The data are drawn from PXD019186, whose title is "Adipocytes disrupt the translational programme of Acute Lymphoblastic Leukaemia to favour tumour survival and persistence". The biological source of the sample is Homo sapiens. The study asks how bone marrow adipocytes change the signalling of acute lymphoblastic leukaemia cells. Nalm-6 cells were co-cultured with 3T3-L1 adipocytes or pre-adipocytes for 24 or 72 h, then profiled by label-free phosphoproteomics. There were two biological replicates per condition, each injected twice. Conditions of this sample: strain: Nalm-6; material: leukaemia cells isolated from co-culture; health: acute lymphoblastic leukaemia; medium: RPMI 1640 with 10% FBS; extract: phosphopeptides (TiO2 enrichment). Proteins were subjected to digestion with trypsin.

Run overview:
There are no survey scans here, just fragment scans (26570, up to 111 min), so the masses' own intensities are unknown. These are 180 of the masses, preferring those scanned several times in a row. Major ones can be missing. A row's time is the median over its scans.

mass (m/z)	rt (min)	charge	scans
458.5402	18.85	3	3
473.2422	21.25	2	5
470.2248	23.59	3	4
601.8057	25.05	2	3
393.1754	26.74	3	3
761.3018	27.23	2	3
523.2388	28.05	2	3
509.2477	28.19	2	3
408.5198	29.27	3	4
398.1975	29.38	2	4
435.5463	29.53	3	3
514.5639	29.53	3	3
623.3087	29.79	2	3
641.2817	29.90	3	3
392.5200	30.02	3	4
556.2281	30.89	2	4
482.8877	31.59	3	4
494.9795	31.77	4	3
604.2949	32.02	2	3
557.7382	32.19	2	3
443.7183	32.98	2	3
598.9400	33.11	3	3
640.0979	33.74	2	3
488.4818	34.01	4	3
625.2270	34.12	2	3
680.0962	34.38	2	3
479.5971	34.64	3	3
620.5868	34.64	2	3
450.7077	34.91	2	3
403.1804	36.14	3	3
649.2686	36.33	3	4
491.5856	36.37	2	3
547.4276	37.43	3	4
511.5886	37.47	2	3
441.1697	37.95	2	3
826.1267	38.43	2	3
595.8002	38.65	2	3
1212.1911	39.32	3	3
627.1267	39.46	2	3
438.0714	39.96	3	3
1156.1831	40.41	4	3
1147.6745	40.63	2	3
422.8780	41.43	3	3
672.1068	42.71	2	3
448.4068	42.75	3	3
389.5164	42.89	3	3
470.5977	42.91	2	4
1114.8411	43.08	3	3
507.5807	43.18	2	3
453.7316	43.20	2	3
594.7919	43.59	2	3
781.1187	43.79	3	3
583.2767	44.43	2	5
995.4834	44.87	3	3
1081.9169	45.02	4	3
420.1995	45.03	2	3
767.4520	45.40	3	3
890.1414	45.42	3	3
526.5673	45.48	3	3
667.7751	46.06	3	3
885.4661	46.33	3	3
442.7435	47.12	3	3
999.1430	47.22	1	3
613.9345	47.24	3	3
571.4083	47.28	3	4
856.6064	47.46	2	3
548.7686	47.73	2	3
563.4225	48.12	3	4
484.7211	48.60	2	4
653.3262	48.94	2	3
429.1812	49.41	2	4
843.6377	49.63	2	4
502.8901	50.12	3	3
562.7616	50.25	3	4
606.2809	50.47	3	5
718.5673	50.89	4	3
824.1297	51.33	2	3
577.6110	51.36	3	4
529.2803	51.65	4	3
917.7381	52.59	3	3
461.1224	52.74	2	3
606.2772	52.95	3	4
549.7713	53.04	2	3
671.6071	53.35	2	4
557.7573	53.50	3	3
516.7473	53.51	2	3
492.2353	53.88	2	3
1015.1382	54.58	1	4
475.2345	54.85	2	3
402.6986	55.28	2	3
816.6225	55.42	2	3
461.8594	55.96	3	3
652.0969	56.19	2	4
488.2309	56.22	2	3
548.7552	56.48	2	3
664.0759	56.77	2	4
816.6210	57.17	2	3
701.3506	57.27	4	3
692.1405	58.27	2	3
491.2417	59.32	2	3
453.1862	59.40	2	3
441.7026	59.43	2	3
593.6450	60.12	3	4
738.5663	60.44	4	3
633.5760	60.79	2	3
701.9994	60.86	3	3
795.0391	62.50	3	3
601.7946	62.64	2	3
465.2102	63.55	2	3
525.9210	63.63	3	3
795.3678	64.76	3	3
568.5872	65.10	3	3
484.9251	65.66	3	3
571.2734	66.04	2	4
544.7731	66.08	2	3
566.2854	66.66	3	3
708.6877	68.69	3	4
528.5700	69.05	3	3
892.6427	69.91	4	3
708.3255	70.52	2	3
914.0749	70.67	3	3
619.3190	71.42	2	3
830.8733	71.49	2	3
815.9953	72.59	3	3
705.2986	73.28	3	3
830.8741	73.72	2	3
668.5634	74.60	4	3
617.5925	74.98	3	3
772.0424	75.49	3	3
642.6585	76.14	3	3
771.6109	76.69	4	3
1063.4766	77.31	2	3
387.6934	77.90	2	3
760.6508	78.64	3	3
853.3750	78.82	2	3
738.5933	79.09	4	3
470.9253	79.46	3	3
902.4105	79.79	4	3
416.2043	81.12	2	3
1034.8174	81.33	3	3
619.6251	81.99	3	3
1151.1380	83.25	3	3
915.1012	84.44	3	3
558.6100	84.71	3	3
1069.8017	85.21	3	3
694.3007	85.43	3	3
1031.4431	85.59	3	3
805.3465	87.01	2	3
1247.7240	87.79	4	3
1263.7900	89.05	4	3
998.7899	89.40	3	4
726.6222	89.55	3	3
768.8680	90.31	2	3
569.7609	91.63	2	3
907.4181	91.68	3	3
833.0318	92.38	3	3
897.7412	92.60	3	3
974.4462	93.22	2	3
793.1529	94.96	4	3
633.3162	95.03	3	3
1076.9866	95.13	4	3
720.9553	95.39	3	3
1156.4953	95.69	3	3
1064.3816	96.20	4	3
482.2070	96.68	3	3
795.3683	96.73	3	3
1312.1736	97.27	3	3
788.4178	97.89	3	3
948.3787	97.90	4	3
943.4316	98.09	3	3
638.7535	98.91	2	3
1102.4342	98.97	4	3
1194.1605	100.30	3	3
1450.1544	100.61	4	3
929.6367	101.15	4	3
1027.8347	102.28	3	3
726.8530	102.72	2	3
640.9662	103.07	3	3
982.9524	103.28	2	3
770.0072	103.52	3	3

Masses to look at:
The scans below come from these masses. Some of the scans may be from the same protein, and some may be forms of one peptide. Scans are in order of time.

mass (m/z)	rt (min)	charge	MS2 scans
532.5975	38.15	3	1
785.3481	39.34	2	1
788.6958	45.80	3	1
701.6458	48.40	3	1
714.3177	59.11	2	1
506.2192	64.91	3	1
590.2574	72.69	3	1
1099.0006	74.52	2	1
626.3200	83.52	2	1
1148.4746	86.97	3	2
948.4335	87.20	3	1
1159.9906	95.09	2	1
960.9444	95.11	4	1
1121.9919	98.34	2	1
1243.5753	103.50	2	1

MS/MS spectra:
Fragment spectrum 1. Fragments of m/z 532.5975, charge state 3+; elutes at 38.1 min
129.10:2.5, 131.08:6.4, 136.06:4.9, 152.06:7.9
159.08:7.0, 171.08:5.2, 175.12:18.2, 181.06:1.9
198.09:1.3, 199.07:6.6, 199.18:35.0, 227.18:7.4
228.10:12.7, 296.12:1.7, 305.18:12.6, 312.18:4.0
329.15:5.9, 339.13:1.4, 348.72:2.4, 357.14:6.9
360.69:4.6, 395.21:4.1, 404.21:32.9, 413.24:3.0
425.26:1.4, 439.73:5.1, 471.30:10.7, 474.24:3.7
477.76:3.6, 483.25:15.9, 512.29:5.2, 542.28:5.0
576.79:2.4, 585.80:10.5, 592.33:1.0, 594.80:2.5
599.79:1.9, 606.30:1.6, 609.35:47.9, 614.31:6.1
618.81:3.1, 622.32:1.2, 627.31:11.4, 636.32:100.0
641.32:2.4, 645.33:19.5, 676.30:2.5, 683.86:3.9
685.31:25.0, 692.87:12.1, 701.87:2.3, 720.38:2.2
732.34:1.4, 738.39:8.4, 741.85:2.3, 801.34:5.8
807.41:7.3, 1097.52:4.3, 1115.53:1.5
Top candidate: LITSEEERS[Phospho]PAKR - 99%
Assigned peaks: 175.12 -> y1, 471.30 -> y4, 685.31 -> y11 2+, 741.85 -> y12 2+, 227.18 -> b2, 348.72 -> y6-H3PO4 2+, 413.24 -> y7-H3PO4 2+, 477.76 -> y8-H3PO4 2+, 542.28 -> y9-H3PO4 2+, 585.80 -> y10-H3PO4 2+, 636.32 -> y11-H3PO4 2+, 676.30 -> y11-H2O 2+, 692.87 -> y12-H3PO4 2+, 199.18 -> a2

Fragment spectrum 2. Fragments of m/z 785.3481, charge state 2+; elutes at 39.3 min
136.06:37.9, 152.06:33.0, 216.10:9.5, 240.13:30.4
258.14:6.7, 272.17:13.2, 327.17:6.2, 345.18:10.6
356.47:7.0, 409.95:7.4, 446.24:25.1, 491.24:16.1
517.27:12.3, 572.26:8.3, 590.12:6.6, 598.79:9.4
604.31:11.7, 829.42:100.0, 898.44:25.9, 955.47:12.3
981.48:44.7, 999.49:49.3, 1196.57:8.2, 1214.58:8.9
Top candidate: ASVSQTS[Phospho]PQSASSPR - 98%
Assigned peaks: 272.17 -> y2, 446.24 -> y4, 517.27 -> y5, 604.31 -> y6, 829.42 -> y8, 258.14 -> b3, 345.18 -> b4, 898.44 -> y9-H3PO4, 999.49 -> y10-H3PO4, 1214.58 -> y12-H3PO4, 240.13 -> b3-H2O, 327.17 -> b4-H2O, 216.10 -> internal SQ

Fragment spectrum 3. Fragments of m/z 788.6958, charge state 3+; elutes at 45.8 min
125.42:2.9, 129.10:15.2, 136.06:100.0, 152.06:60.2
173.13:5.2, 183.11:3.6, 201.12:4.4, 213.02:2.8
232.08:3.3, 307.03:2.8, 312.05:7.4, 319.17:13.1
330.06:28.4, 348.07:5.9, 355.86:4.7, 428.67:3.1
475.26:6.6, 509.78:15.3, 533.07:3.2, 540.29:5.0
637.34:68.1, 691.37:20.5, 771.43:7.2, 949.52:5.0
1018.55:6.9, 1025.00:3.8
Top candidate: VTENGGS[Phospho]PQGIKS[Phospho]PSKPPGPNR - 85%; alternatively anything else - 15%
Assigned peaks: 540.29 -> y5, 637.34 -> y6, 319.17 -> y6 2+, 949.52 -> y9, 475.26 -> y9 2+, 201.12 -> b2, 1018.55 -> y10-H3PO4, 509.78 -> y10-H3PO4 2+, 771.43 -> y15-H3PO4 2+, 183.11 -> b2-H2O, 173.13 -> a2

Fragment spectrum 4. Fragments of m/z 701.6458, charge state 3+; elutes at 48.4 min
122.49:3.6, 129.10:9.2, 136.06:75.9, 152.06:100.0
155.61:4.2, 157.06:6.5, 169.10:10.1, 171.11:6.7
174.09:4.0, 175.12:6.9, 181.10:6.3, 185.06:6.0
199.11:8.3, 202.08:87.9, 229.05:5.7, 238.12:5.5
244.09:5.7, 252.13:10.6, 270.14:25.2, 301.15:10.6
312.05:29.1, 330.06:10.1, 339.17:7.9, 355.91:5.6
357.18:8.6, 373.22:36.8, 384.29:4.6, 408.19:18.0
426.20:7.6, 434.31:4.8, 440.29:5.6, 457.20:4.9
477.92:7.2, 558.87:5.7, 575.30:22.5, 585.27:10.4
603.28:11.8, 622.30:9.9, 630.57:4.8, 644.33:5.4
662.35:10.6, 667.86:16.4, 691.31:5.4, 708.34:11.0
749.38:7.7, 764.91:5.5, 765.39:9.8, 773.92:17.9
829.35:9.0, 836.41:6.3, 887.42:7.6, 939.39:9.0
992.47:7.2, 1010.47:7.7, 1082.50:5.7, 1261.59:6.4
Top candidate: SNVSS[Phospho]PATPTASSSSSTTPTR - 45%; alternatively SNVSSPAT[Phospho]PTASSSSSTTPTR - 25%; alternatively SNVS[Phospho]SPATPTASSSSSTTPTR - 10%; alternatively SNVSSPATPT[Phospho]ASSSSSTTPTR - 5%; alternatively anything else - 15%
The peaks do not settle the modification site.
Assigned peaks, taking the likeliest candidate: 175.12 -> y1, 373.22 -> y3, 662.35 -> y6, 749.38 -> y7, 836.41 -> y8, 1010.47 -> y10, 202.08 -> b2, 301.15 -> b3, 644.33 -> y6-H2O, 992.47 -> y10-H2O, 1261.59 -> y13-H2O, 185.06 -> b2-NH3, 457.20 -> b5-H3PO4, 1082.50 -> b12-H3PO4, 174.09 -> a2, 252.13 -> internal PAT-H2O, 270.14 -> internal PAT, 357.18 -> internal PTAS

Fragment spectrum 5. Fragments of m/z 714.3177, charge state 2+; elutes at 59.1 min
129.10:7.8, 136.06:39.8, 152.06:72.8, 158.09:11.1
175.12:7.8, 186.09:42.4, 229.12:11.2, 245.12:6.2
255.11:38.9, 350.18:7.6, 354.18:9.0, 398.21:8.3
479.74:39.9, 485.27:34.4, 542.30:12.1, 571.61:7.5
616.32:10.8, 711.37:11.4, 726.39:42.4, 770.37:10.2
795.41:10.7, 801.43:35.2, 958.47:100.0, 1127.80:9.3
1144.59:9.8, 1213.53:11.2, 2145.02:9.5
Top candidate: NASVYS[Phospho]PSGPVNR - 99%
Assigned peaks: 175.12 -> y1, 542.30 -> y5, 726.39 -> y7, 186.09 -> b2, 795.41 -> y8-H3PO4, 398.21 -> y8-H3PO4 2+, 958.47 -> y9-H3PO4, 479.74 -> y9-H3PO4 2+, 255.11 -> b3-H2O, 354.18 -> b4-H2O, 158.09 -> a2, 245.12 -> a3

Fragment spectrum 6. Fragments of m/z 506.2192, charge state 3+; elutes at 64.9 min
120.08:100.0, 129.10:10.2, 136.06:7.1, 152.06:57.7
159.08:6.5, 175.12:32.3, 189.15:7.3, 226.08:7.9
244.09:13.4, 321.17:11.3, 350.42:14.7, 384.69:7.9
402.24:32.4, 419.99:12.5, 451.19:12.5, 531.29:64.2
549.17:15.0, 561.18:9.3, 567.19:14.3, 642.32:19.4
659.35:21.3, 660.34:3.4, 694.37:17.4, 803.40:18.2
Top candidate: S[Phospho]PSGSAFGSQENLR - 70%; alternatively SPS[Phospho]GSAFGSQENLR - 15%; alternatively anything else - 15%
The peaks do not settle the modification site.
Assigned peaks, taking the likeliest candidate: 175.12 -> y1, 402.24 -> y3, 531.29 -> y4, 659.35 -> y5, 803.40 -> y7, 567.19 -> b6, 642.32 -> y5-NH3, 321.17 -> y5-H2O 2+, 549.17 -> b6-H2O, 159.08 -> internal SA, 226.08 -> internal EN-H2O, 244.09 -> internal EN, 120.08 -> imm. F

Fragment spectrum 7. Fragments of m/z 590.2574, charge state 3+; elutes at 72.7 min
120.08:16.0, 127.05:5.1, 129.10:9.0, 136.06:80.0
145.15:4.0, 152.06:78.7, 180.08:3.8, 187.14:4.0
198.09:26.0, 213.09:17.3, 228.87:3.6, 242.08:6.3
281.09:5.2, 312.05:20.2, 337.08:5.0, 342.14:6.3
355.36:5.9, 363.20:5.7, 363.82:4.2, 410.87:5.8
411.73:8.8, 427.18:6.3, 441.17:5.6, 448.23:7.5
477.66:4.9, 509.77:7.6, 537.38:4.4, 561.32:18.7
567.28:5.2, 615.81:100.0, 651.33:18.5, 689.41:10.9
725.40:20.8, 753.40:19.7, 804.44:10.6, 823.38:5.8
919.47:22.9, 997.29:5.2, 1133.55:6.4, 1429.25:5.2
Top candidate: GDS[Phospho]GAAPDVDDKLC[Carbamidomethyl]LR - 99%
Assigned peaks: 448.23 -> y3, 561.32 -> y4, 689.41 -> y5, 804.44 -> y6, 919.47 -> y7, 509.77 -> y8 2+, 1133.55 -> y9, 567.28 -> y9 2+, 615.81 -> y10 2+, 651.33 -> y11 2+, 242.08 -> b3-H3PO4, 441.17 -> b6-H3PO4, 427.18 -> internal PDVD

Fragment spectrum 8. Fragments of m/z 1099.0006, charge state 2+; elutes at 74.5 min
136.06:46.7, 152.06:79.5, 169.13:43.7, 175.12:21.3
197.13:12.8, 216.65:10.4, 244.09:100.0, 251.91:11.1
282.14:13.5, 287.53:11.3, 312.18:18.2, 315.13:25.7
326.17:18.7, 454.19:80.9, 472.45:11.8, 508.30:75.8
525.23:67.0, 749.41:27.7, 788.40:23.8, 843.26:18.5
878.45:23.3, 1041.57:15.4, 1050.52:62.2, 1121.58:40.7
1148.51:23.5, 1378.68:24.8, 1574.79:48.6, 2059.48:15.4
Top candidate: [Gln->pyro-Glu]-QVAGDAPVEQATAETAS[Phospho]PVHR - 95%; alternatively [Gln->pyro-Glu]-QVAGDAPVEQATAET[Phospho]ASPVHR - 5%
The peaks do not settle the modification site.
Assigned peaks, taking the likeliest candidate: 175.12 -> y1, 312.18 -> y2, 508.30 -> y4, 1148.51 -> y10, 282.14 -> b3, 454.19 -> b5, 525.23 -> b6, 749.41 -> y7-H3PO4, 878.45 -> y8-H3PO4, 1121.58 -> y11-H3PO4, 1378.68 -> y13-H3PO4, 1574.79 -> y15-H3PO4, 169.13 -> internal PV-CO, 197.13 -> internal PV, 244.09 -> internal AGD, 315.13 -> internal AGDA, 326.17 -> internal PVE

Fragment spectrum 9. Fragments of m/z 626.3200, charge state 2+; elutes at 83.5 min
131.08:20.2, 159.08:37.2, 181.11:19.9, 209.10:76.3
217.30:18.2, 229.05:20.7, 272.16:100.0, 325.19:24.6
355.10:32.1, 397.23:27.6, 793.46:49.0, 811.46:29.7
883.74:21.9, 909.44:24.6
Top candidate: SALAPNLLTS[Phospho]GK - 60%; alternatively SALAPNLLT[Phospho]SGK - 30%
The peaks do not settle the modification site.
Assigned peaks, taking the likeliest candidate: 909.44 -> y8, 159.08 -> b2, 272.16 -> b3, 811.46 -> y8-H3PO4, 325.19 -> b4-H2O, 131.08 -> a2

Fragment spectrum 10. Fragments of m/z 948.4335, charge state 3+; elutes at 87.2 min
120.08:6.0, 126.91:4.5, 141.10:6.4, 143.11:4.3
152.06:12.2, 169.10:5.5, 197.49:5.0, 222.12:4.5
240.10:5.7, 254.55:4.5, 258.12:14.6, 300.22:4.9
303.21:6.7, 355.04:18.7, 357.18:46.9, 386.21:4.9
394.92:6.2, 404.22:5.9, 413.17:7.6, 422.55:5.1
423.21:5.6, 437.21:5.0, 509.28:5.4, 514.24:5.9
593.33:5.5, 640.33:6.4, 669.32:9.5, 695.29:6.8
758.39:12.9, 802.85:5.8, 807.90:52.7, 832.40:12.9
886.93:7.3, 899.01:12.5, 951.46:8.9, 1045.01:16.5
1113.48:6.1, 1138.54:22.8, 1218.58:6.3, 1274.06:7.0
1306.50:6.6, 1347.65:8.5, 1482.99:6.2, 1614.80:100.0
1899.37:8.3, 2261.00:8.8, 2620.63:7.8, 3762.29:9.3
Top candidate: TSS[Phospho]VLGMSVESAPAVEEEKGEELEQK - 40%; alternatively TS[Phospho]SVLGMSVESAPAVEEEKGEELEQK - 25%; alternatively T[Phospho]SSVLGMSVESAPAVEEEKGEELEQK - 25%
The peaks do not settle the modification site.
Assigned peaks, taking the likeliest candidate: 404.22 -> y3, 832.40 -> y7, 1218.58 -> y10, 1347.65 -> y11, 1614.80 -> y14, 807.90 -> y14 2+, 886.93 -> y16 2+, 951.46 -> y17 2+, 1138.54 -> y21 2+, 386.21 -> y3-H2O, 357.18 -> b4-H3PO4, 141.10 -> internal AP-CO, 169.10 -> internal AP

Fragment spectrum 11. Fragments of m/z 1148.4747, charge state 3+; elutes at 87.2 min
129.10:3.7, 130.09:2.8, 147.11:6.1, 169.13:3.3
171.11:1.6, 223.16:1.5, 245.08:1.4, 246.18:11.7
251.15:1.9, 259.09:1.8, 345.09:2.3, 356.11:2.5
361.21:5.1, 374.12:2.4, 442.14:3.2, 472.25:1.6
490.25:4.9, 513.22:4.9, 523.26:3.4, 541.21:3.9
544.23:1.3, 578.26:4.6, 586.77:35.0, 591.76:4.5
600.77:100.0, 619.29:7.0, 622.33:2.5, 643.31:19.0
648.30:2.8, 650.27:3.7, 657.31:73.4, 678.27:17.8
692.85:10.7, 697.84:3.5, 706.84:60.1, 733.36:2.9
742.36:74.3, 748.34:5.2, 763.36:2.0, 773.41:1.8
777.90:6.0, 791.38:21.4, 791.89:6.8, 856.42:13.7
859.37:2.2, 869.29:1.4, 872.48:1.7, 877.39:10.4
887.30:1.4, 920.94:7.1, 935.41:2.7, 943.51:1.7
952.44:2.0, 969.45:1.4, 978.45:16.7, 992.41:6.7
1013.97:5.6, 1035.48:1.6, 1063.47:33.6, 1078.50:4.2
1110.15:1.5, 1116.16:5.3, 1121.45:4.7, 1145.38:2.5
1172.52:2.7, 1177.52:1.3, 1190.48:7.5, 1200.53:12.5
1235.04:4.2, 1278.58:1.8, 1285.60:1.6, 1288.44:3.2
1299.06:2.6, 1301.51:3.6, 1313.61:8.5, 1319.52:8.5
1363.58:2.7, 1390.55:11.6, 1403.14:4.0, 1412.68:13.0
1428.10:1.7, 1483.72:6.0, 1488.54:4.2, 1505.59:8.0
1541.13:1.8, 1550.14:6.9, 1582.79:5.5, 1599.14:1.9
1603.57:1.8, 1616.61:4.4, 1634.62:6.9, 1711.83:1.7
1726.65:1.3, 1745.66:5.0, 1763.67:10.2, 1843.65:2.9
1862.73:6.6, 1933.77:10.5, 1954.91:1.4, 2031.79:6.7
Top candidate: unassigned

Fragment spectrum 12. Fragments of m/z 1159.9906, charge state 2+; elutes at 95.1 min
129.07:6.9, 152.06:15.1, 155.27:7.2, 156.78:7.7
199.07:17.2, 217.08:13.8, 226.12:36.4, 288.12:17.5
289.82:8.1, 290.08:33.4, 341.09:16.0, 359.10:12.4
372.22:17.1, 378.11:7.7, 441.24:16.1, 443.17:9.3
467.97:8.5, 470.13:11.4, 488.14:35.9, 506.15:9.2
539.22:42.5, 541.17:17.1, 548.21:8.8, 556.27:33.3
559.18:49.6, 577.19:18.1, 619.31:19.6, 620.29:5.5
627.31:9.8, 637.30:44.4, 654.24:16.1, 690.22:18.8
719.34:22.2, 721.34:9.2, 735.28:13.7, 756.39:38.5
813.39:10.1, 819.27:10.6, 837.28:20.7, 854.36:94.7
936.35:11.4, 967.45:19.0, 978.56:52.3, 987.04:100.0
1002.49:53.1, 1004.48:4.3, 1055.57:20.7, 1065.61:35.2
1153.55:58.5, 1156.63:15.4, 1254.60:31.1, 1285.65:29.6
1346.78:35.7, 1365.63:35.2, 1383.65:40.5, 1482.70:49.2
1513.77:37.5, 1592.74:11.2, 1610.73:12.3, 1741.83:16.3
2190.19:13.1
Top candidate: EC[Carbamidomethyl]SEAMEVETSVISIDS[Phospho]PQK - 99%
Assigned peaks: 372.22 -> y3, 539.22 -> y4, 654.24 -> y5, 854.36 -> y7, 967.45 -> y8, 1153.55 -> y10, 1254.60 -> y11, 1383.65 -> y12, 1482.70 -> y13, 290.08 -> b2, 506.15 -> b4, 577.19 -> b5, 837.28 -> b7, 936.35 -> b8, 441.24 -> y4-H3PO4, 556.27 -> y5-H3PO4, 756.39 -> y7-H3PO4, 1055.57 -> y10-H3PO4, 1156.63 -> y11-H3PO4, 1365.63 -> y12-H2O, 1513.77 -> y14-H3PO4, 359.10 -> b3-H2O, 488.14 -> b4-H2O, 559.18 -> b5-H2O, 690.22 -> b6-H2O, 819.27 -> b7-H2O, 199.07 -> internal SE-H2O, 217.08 -> internal SE, 226.12 -> internal PQ, 288.12 -> internal SEA

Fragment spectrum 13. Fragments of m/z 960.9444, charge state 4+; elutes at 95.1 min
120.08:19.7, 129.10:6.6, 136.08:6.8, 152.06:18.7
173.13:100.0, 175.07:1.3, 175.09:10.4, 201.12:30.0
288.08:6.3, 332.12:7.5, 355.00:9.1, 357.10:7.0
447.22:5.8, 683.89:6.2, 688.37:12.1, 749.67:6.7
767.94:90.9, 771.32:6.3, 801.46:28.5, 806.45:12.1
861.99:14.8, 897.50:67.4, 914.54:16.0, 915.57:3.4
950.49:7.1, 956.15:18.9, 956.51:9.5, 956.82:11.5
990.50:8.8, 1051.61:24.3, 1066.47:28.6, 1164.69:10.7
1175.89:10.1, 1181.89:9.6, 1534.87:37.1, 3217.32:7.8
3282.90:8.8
Top candidate: TVSSDGC[Carbamidomethyl]ST[Phospho]PSREEGGC[Carbamidomethyl]SLASTPATTLHLLQLSGQR - 30%; alternatively TVS[Phospho]SDGC[Carbamidomethyl]STPSREEGGC[Carbamidomethyl]SLASTPATTLHLLQLSGQR - 15%; alternatively TVSS[Phospho]DGC[Carbamidomethyl]STPSREEGGC[Carbamidomethyl]SLASTPATTLHLLQLSGQR - 15%; alternatively TVSSDGC[Carbamidomethyl]S[Phospho]TPSREEGGC[Carbamidomethyl]SLASTPATTLHLLQLSGQR - 15%; alternatively anything else - 25%
The peaks do not settle the modification site.
Assigned peaks, taking the likeliest candidate: 447.22 -> y4, 688.37 -> y6, 801.46 -> y7, 914.54 -> y8, 1051.61 -> y9, 1164.69 -> y10, 683.89 -> y12 2+, 1534.87 -> y14, 767.94 -> y14 2+, 861.99 -> y16 2+, 897.50 -> y17 2+, 956.15 -> y27 3+, 201.12 -> b2, 173.13 -> a2

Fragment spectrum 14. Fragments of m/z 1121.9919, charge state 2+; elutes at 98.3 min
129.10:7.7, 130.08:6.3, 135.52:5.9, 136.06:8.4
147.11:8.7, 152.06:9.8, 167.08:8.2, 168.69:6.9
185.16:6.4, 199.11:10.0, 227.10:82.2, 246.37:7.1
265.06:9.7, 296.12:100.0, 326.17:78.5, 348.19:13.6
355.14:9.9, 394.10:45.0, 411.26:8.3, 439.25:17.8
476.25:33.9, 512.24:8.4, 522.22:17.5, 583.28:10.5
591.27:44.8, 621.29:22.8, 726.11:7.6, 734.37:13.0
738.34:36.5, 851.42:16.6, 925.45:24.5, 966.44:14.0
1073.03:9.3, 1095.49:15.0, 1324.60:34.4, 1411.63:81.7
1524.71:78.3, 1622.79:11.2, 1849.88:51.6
Top candidate: S[Phospho]PEPEVLSTQEDLFDQSNK - 99%
Assigned peaks: 147.11 -> y1, 348.19 -> y3, 476.25 -> y4, 591.27 -> y5, 738.34 -> y6, 851.42 -> y7, 966.44 -> y8, 1095.49 -> y9, 1324.60 -> y11, 1411.63 -> y12, 1524.71 -> y13, 1849.88 -> y16, 925.45 -> y16 2+, 265.06 -> b2, 394.10 -> b3, 129.10 -> y1-H2O, 130.08 -> y1-NH3, 167.08 -> b2-H3PO4, 296.12 -> b3-H3PO4, 522.22 -> b5-H3PO4, 621.29 -> b6-H3PO4, 734.37 -> b7-H3PO4, 199.11 -> internal PE-CO, 227.10 -> internal PE, 326.17 -> internal PEV, 439.25 -> internal PEVL

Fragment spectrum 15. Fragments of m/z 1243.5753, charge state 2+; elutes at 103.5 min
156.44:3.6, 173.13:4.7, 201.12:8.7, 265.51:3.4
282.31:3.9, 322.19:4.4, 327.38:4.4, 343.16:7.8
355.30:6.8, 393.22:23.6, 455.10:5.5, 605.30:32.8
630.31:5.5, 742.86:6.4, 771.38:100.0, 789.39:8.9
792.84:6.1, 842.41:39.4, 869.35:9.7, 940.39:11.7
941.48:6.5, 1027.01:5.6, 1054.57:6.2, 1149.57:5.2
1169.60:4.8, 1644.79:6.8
Top candidate: SLVQDSLSTNSSDLVAPS[Phospho]PDAFR - 90%
Assigned peaks: 322.19 -> y2, 393.22 -> y3, 605.30 -> y5, 869.35 -> y7, 940.39 -> y8, 201.12 -> b2, 630.31 -> b6, 771.38 -> y7-H3PO4, 842.41 -> y8-H3PO4, 941.48 -> y9-H3PO4, 1054.57 -> y10-H3PO4, 1169.60 -> y11-H3PO4, 173.13 -> a2, 343.16 -> internal VQD

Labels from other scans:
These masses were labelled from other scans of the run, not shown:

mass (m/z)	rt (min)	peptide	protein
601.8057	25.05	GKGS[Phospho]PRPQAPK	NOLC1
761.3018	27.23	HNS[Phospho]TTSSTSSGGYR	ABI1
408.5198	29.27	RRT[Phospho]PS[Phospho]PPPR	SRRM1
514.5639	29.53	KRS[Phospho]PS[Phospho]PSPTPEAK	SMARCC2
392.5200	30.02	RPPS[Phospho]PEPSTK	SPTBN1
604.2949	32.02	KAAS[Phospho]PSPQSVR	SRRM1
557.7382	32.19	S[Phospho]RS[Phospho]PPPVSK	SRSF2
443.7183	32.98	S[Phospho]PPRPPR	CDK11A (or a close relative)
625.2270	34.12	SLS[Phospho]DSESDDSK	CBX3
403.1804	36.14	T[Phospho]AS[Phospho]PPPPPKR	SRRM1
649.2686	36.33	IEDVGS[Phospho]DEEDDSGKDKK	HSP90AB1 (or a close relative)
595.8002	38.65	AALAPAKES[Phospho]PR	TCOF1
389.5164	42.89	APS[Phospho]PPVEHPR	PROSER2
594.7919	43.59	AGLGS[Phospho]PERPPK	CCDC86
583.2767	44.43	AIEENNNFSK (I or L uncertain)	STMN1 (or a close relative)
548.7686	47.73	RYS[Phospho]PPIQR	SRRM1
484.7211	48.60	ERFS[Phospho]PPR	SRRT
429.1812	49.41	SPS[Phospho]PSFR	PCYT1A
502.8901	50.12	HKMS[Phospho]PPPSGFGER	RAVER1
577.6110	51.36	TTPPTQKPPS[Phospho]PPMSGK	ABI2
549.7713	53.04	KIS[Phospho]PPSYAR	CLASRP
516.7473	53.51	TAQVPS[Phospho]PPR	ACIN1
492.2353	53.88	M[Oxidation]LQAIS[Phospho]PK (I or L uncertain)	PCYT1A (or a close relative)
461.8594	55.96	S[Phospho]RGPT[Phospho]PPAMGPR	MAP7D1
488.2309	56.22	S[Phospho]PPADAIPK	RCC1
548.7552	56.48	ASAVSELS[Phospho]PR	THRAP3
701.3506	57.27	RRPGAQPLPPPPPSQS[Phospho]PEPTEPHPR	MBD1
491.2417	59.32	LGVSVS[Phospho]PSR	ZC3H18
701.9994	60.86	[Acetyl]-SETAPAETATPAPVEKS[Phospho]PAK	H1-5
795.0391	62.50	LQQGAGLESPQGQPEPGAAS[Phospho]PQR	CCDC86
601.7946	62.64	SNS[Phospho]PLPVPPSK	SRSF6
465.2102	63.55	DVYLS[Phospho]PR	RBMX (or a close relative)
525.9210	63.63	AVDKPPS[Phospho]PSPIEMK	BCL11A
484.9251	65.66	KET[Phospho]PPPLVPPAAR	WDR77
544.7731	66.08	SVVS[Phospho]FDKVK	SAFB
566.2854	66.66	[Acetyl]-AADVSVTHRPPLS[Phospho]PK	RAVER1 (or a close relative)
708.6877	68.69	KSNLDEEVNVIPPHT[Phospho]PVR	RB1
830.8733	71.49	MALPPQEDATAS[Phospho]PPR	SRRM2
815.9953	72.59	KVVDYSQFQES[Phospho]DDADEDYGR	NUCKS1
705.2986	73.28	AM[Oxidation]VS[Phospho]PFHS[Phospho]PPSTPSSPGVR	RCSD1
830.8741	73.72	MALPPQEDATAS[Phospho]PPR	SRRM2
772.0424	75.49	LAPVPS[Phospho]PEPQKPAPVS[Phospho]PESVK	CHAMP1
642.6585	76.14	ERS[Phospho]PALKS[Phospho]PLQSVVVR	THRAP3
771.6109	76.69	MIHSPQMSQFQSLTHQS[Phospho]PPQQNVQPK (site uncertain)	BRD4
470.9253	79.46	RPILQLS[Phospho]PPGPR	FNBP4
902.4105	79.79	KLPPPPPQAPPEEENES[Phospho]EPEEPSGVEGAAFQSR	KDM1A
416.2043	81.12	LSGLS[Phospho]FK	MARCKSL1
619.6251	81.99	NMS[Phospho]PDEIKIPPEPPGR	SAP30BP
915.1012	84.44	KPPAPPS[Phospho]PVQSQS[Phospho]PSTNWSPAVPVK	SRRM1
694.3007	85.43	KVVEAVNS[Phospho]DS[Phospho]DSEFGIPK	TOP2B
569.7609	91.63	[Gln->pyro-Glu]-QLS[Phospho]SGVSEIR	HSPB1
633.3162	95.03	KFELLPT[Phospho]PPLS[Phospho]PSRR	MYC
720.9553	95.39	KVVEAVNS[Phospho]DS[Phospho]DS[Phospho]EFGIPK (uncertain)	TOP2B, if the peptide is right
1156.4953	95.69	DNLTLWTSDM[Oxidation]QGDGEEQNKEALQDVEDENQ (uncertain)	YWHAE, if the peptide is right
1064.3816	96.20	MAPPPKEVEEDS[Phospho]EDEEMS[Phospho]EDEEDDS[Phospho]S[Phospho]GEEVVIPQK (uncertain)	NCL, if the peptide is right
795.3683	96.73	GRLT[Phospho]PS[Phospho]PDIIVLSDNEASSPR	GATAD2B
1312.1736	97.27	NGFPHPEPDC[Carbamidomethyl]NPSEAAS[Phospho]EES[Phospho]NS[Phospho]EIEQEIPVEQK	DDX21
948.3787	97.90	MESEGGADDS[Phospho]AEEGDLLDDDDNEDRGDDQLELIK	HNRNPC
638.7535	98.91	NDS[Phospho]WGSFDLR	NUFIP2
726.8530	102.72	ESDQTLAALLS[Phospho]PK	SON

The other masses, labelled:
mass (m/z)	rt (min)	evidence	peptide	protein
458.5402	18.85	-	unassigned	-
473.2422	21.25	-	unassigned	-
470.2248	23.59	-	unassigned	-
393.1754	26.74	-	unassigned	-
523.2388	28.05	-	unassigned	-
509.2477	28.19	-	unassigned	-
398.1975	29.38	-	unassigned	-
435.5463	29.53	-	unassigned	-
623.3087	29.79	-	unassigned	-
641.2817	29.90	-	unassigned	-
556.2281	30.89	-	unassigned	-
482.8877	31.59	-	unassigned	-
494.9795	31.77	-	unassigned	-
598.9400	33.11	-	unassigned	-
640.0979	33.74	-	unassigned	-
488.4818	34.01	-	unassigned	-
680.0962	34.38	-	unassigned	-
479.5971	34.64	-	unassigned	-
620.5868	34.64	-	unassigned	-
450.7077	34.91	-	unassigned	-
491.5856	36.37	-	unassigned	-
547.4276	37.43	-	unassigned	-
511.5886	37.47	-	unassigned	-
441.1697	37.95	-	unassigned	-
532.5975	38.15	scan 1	LITSEEERS[Phospho]PAKR	TP53BP1
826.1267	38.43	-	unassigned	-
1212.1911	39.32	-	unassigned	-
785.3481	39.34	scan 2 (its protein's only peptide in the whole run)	ASVSQTS[Phospho]PQSASSPR	RB1CC1 (rests on one peptide)
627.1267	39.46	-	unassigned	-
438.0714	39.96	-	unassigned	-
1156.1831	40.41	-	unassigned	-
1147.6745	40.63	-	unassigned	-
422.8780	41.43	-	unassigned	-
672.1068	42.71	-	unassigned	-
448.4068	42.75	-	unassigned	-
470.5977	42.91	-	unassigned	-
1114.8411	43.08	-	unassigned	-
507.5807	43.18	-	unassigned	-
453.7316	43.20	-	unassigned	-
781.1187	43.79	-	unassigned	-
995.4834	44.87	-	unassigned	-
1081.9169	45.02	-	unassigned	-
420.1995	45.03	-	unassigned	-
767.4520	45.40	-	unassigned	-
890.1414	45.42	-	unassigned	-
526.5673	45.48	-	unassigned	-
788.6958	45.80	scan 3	VTENGGS[Phospho]PQGIKS[Phospho]PSKPPGPNR	RREB1
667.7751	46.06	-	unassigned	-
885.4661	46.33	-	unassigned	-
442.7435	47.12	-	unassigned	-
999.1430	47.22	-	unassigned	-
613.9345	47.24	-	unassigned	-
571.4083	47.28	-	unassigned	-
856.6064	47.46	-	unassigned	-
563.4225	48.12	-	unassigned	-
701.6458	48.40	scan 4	SNVSS[Phospho]PATPTASSSSSTTPTR (site uncertain)	TP53BP1
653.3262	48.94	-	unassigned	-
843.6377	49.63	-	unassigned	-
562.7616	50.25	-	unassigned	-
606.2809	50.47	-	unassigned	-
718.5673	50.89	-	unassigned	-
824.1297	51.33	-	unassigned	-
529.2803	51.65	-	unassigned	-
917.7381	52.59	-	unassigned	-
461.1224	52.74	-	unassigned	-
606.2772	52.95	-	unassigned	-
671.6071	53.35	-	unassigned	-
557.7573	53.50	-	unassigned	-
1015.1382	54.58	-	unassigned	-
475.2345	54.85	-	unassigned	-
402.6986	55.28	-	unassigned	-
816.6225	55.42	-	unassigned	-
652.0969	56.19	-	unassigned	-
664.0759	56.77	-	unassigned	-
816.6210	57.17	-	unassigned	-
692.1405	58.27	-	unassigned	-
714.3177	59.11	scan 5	NASVYS[Phospho]PSGPVNR	TOPORS
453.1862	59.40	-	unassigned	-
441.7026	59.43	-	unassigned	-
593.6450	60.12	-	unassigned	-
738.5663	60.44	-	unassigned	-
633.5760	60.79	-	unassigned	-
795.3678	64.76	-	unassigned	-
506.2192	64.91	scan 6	S[Phospho]PSGSAFGSQENLR (site uncertain)	DOCK7
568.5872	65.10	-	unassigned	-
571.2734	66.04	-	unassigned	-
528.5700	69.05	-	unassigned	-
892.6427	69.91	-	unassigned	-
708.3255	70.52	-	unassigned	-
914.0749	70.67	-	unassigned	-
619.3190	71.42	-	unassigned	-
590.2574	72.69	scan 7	GDS[Phospho]GAAPDVDDKLC[Carbamidomethyl]LR	TP53BP1
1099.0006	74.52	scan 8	[Gln->pyro-Glu]-QVAGDAPVEQATAETAS[Phospho]PVHR (site uncertain)	RREB1
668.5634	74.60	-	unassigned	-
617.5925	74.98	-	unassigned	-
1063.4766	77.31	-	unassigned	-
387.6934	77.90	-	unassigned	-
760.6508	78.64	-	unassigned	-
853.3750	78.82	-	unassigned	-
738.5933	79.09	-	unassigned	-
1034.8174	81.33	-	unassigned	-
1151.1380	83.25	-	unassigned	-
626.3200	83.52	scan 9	SALAPNLLTS[Phospho]GK (site uncertain)	POLR1G
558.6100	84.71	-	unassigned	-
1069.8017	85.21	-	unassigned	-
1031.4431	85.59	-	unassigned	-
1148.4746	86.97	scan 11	unassigned	-
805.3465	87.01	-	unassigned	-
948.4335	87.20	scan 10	TSS[Phospho]VLGMSVESAPAVEEEKGEELEQK (site uncertain)	TP53BP1
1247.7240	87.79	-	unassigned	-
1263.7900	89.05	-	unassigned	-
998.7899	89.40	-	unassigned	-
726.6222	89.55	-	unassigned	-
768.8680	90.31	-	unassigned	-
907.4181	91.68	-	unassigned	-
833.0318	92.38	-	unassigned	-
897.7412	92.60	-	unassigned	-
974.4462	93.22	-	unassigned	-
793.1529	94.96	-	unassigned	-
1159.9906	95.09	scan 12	EC[Carbamidomethyl]SEAMEVETSVISIDS[Phospho]PQK	TP53BP1
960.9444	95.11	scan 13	TVSSDGC[Carbamidomethyl]ST[Phospho]PSREEGGC[Carbamidomethyl]SLASTPATTLHLLQLSGQR (only a guess)	TP53BP1, if the peptide is right
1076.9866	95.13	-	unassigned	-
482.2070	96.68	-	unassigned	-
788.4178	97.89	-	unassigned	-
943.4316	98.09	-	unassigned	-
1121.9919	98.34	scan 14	S[Phospho]PEPEVLSTQEDLFDQSNK	TP53BP1
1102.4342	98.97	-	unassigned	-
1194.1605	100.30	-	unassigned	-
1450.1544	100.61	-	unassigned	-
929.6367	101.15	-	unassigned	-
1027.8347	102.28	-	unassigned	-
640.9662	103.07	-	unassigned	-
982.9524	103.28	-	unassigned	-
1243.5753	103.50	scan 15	SLVQDSLSTNSSDLVAPS[Phospho]PDAFR	TP53BP1
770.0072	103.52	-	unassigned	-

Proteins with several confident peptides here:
- Scans 1, 4, 7, 10, 12, 14 and 15: 7 peptides of TP53-binding protein 1 (TP53BP1, Q12888). These scans cover residues 117-142, 294-312, 349-371, 711-730, 973-988, 1631-1651 and 1670-1682 of its 1972 residues. Scan 13 may belong here too.
- Scans 3 and 8: 2 peptides of Ras-responsive element-binding protein 1 (RREB1, Q92766). These scans cover residues 30-51 and 1304-1324 of its 1687 residues.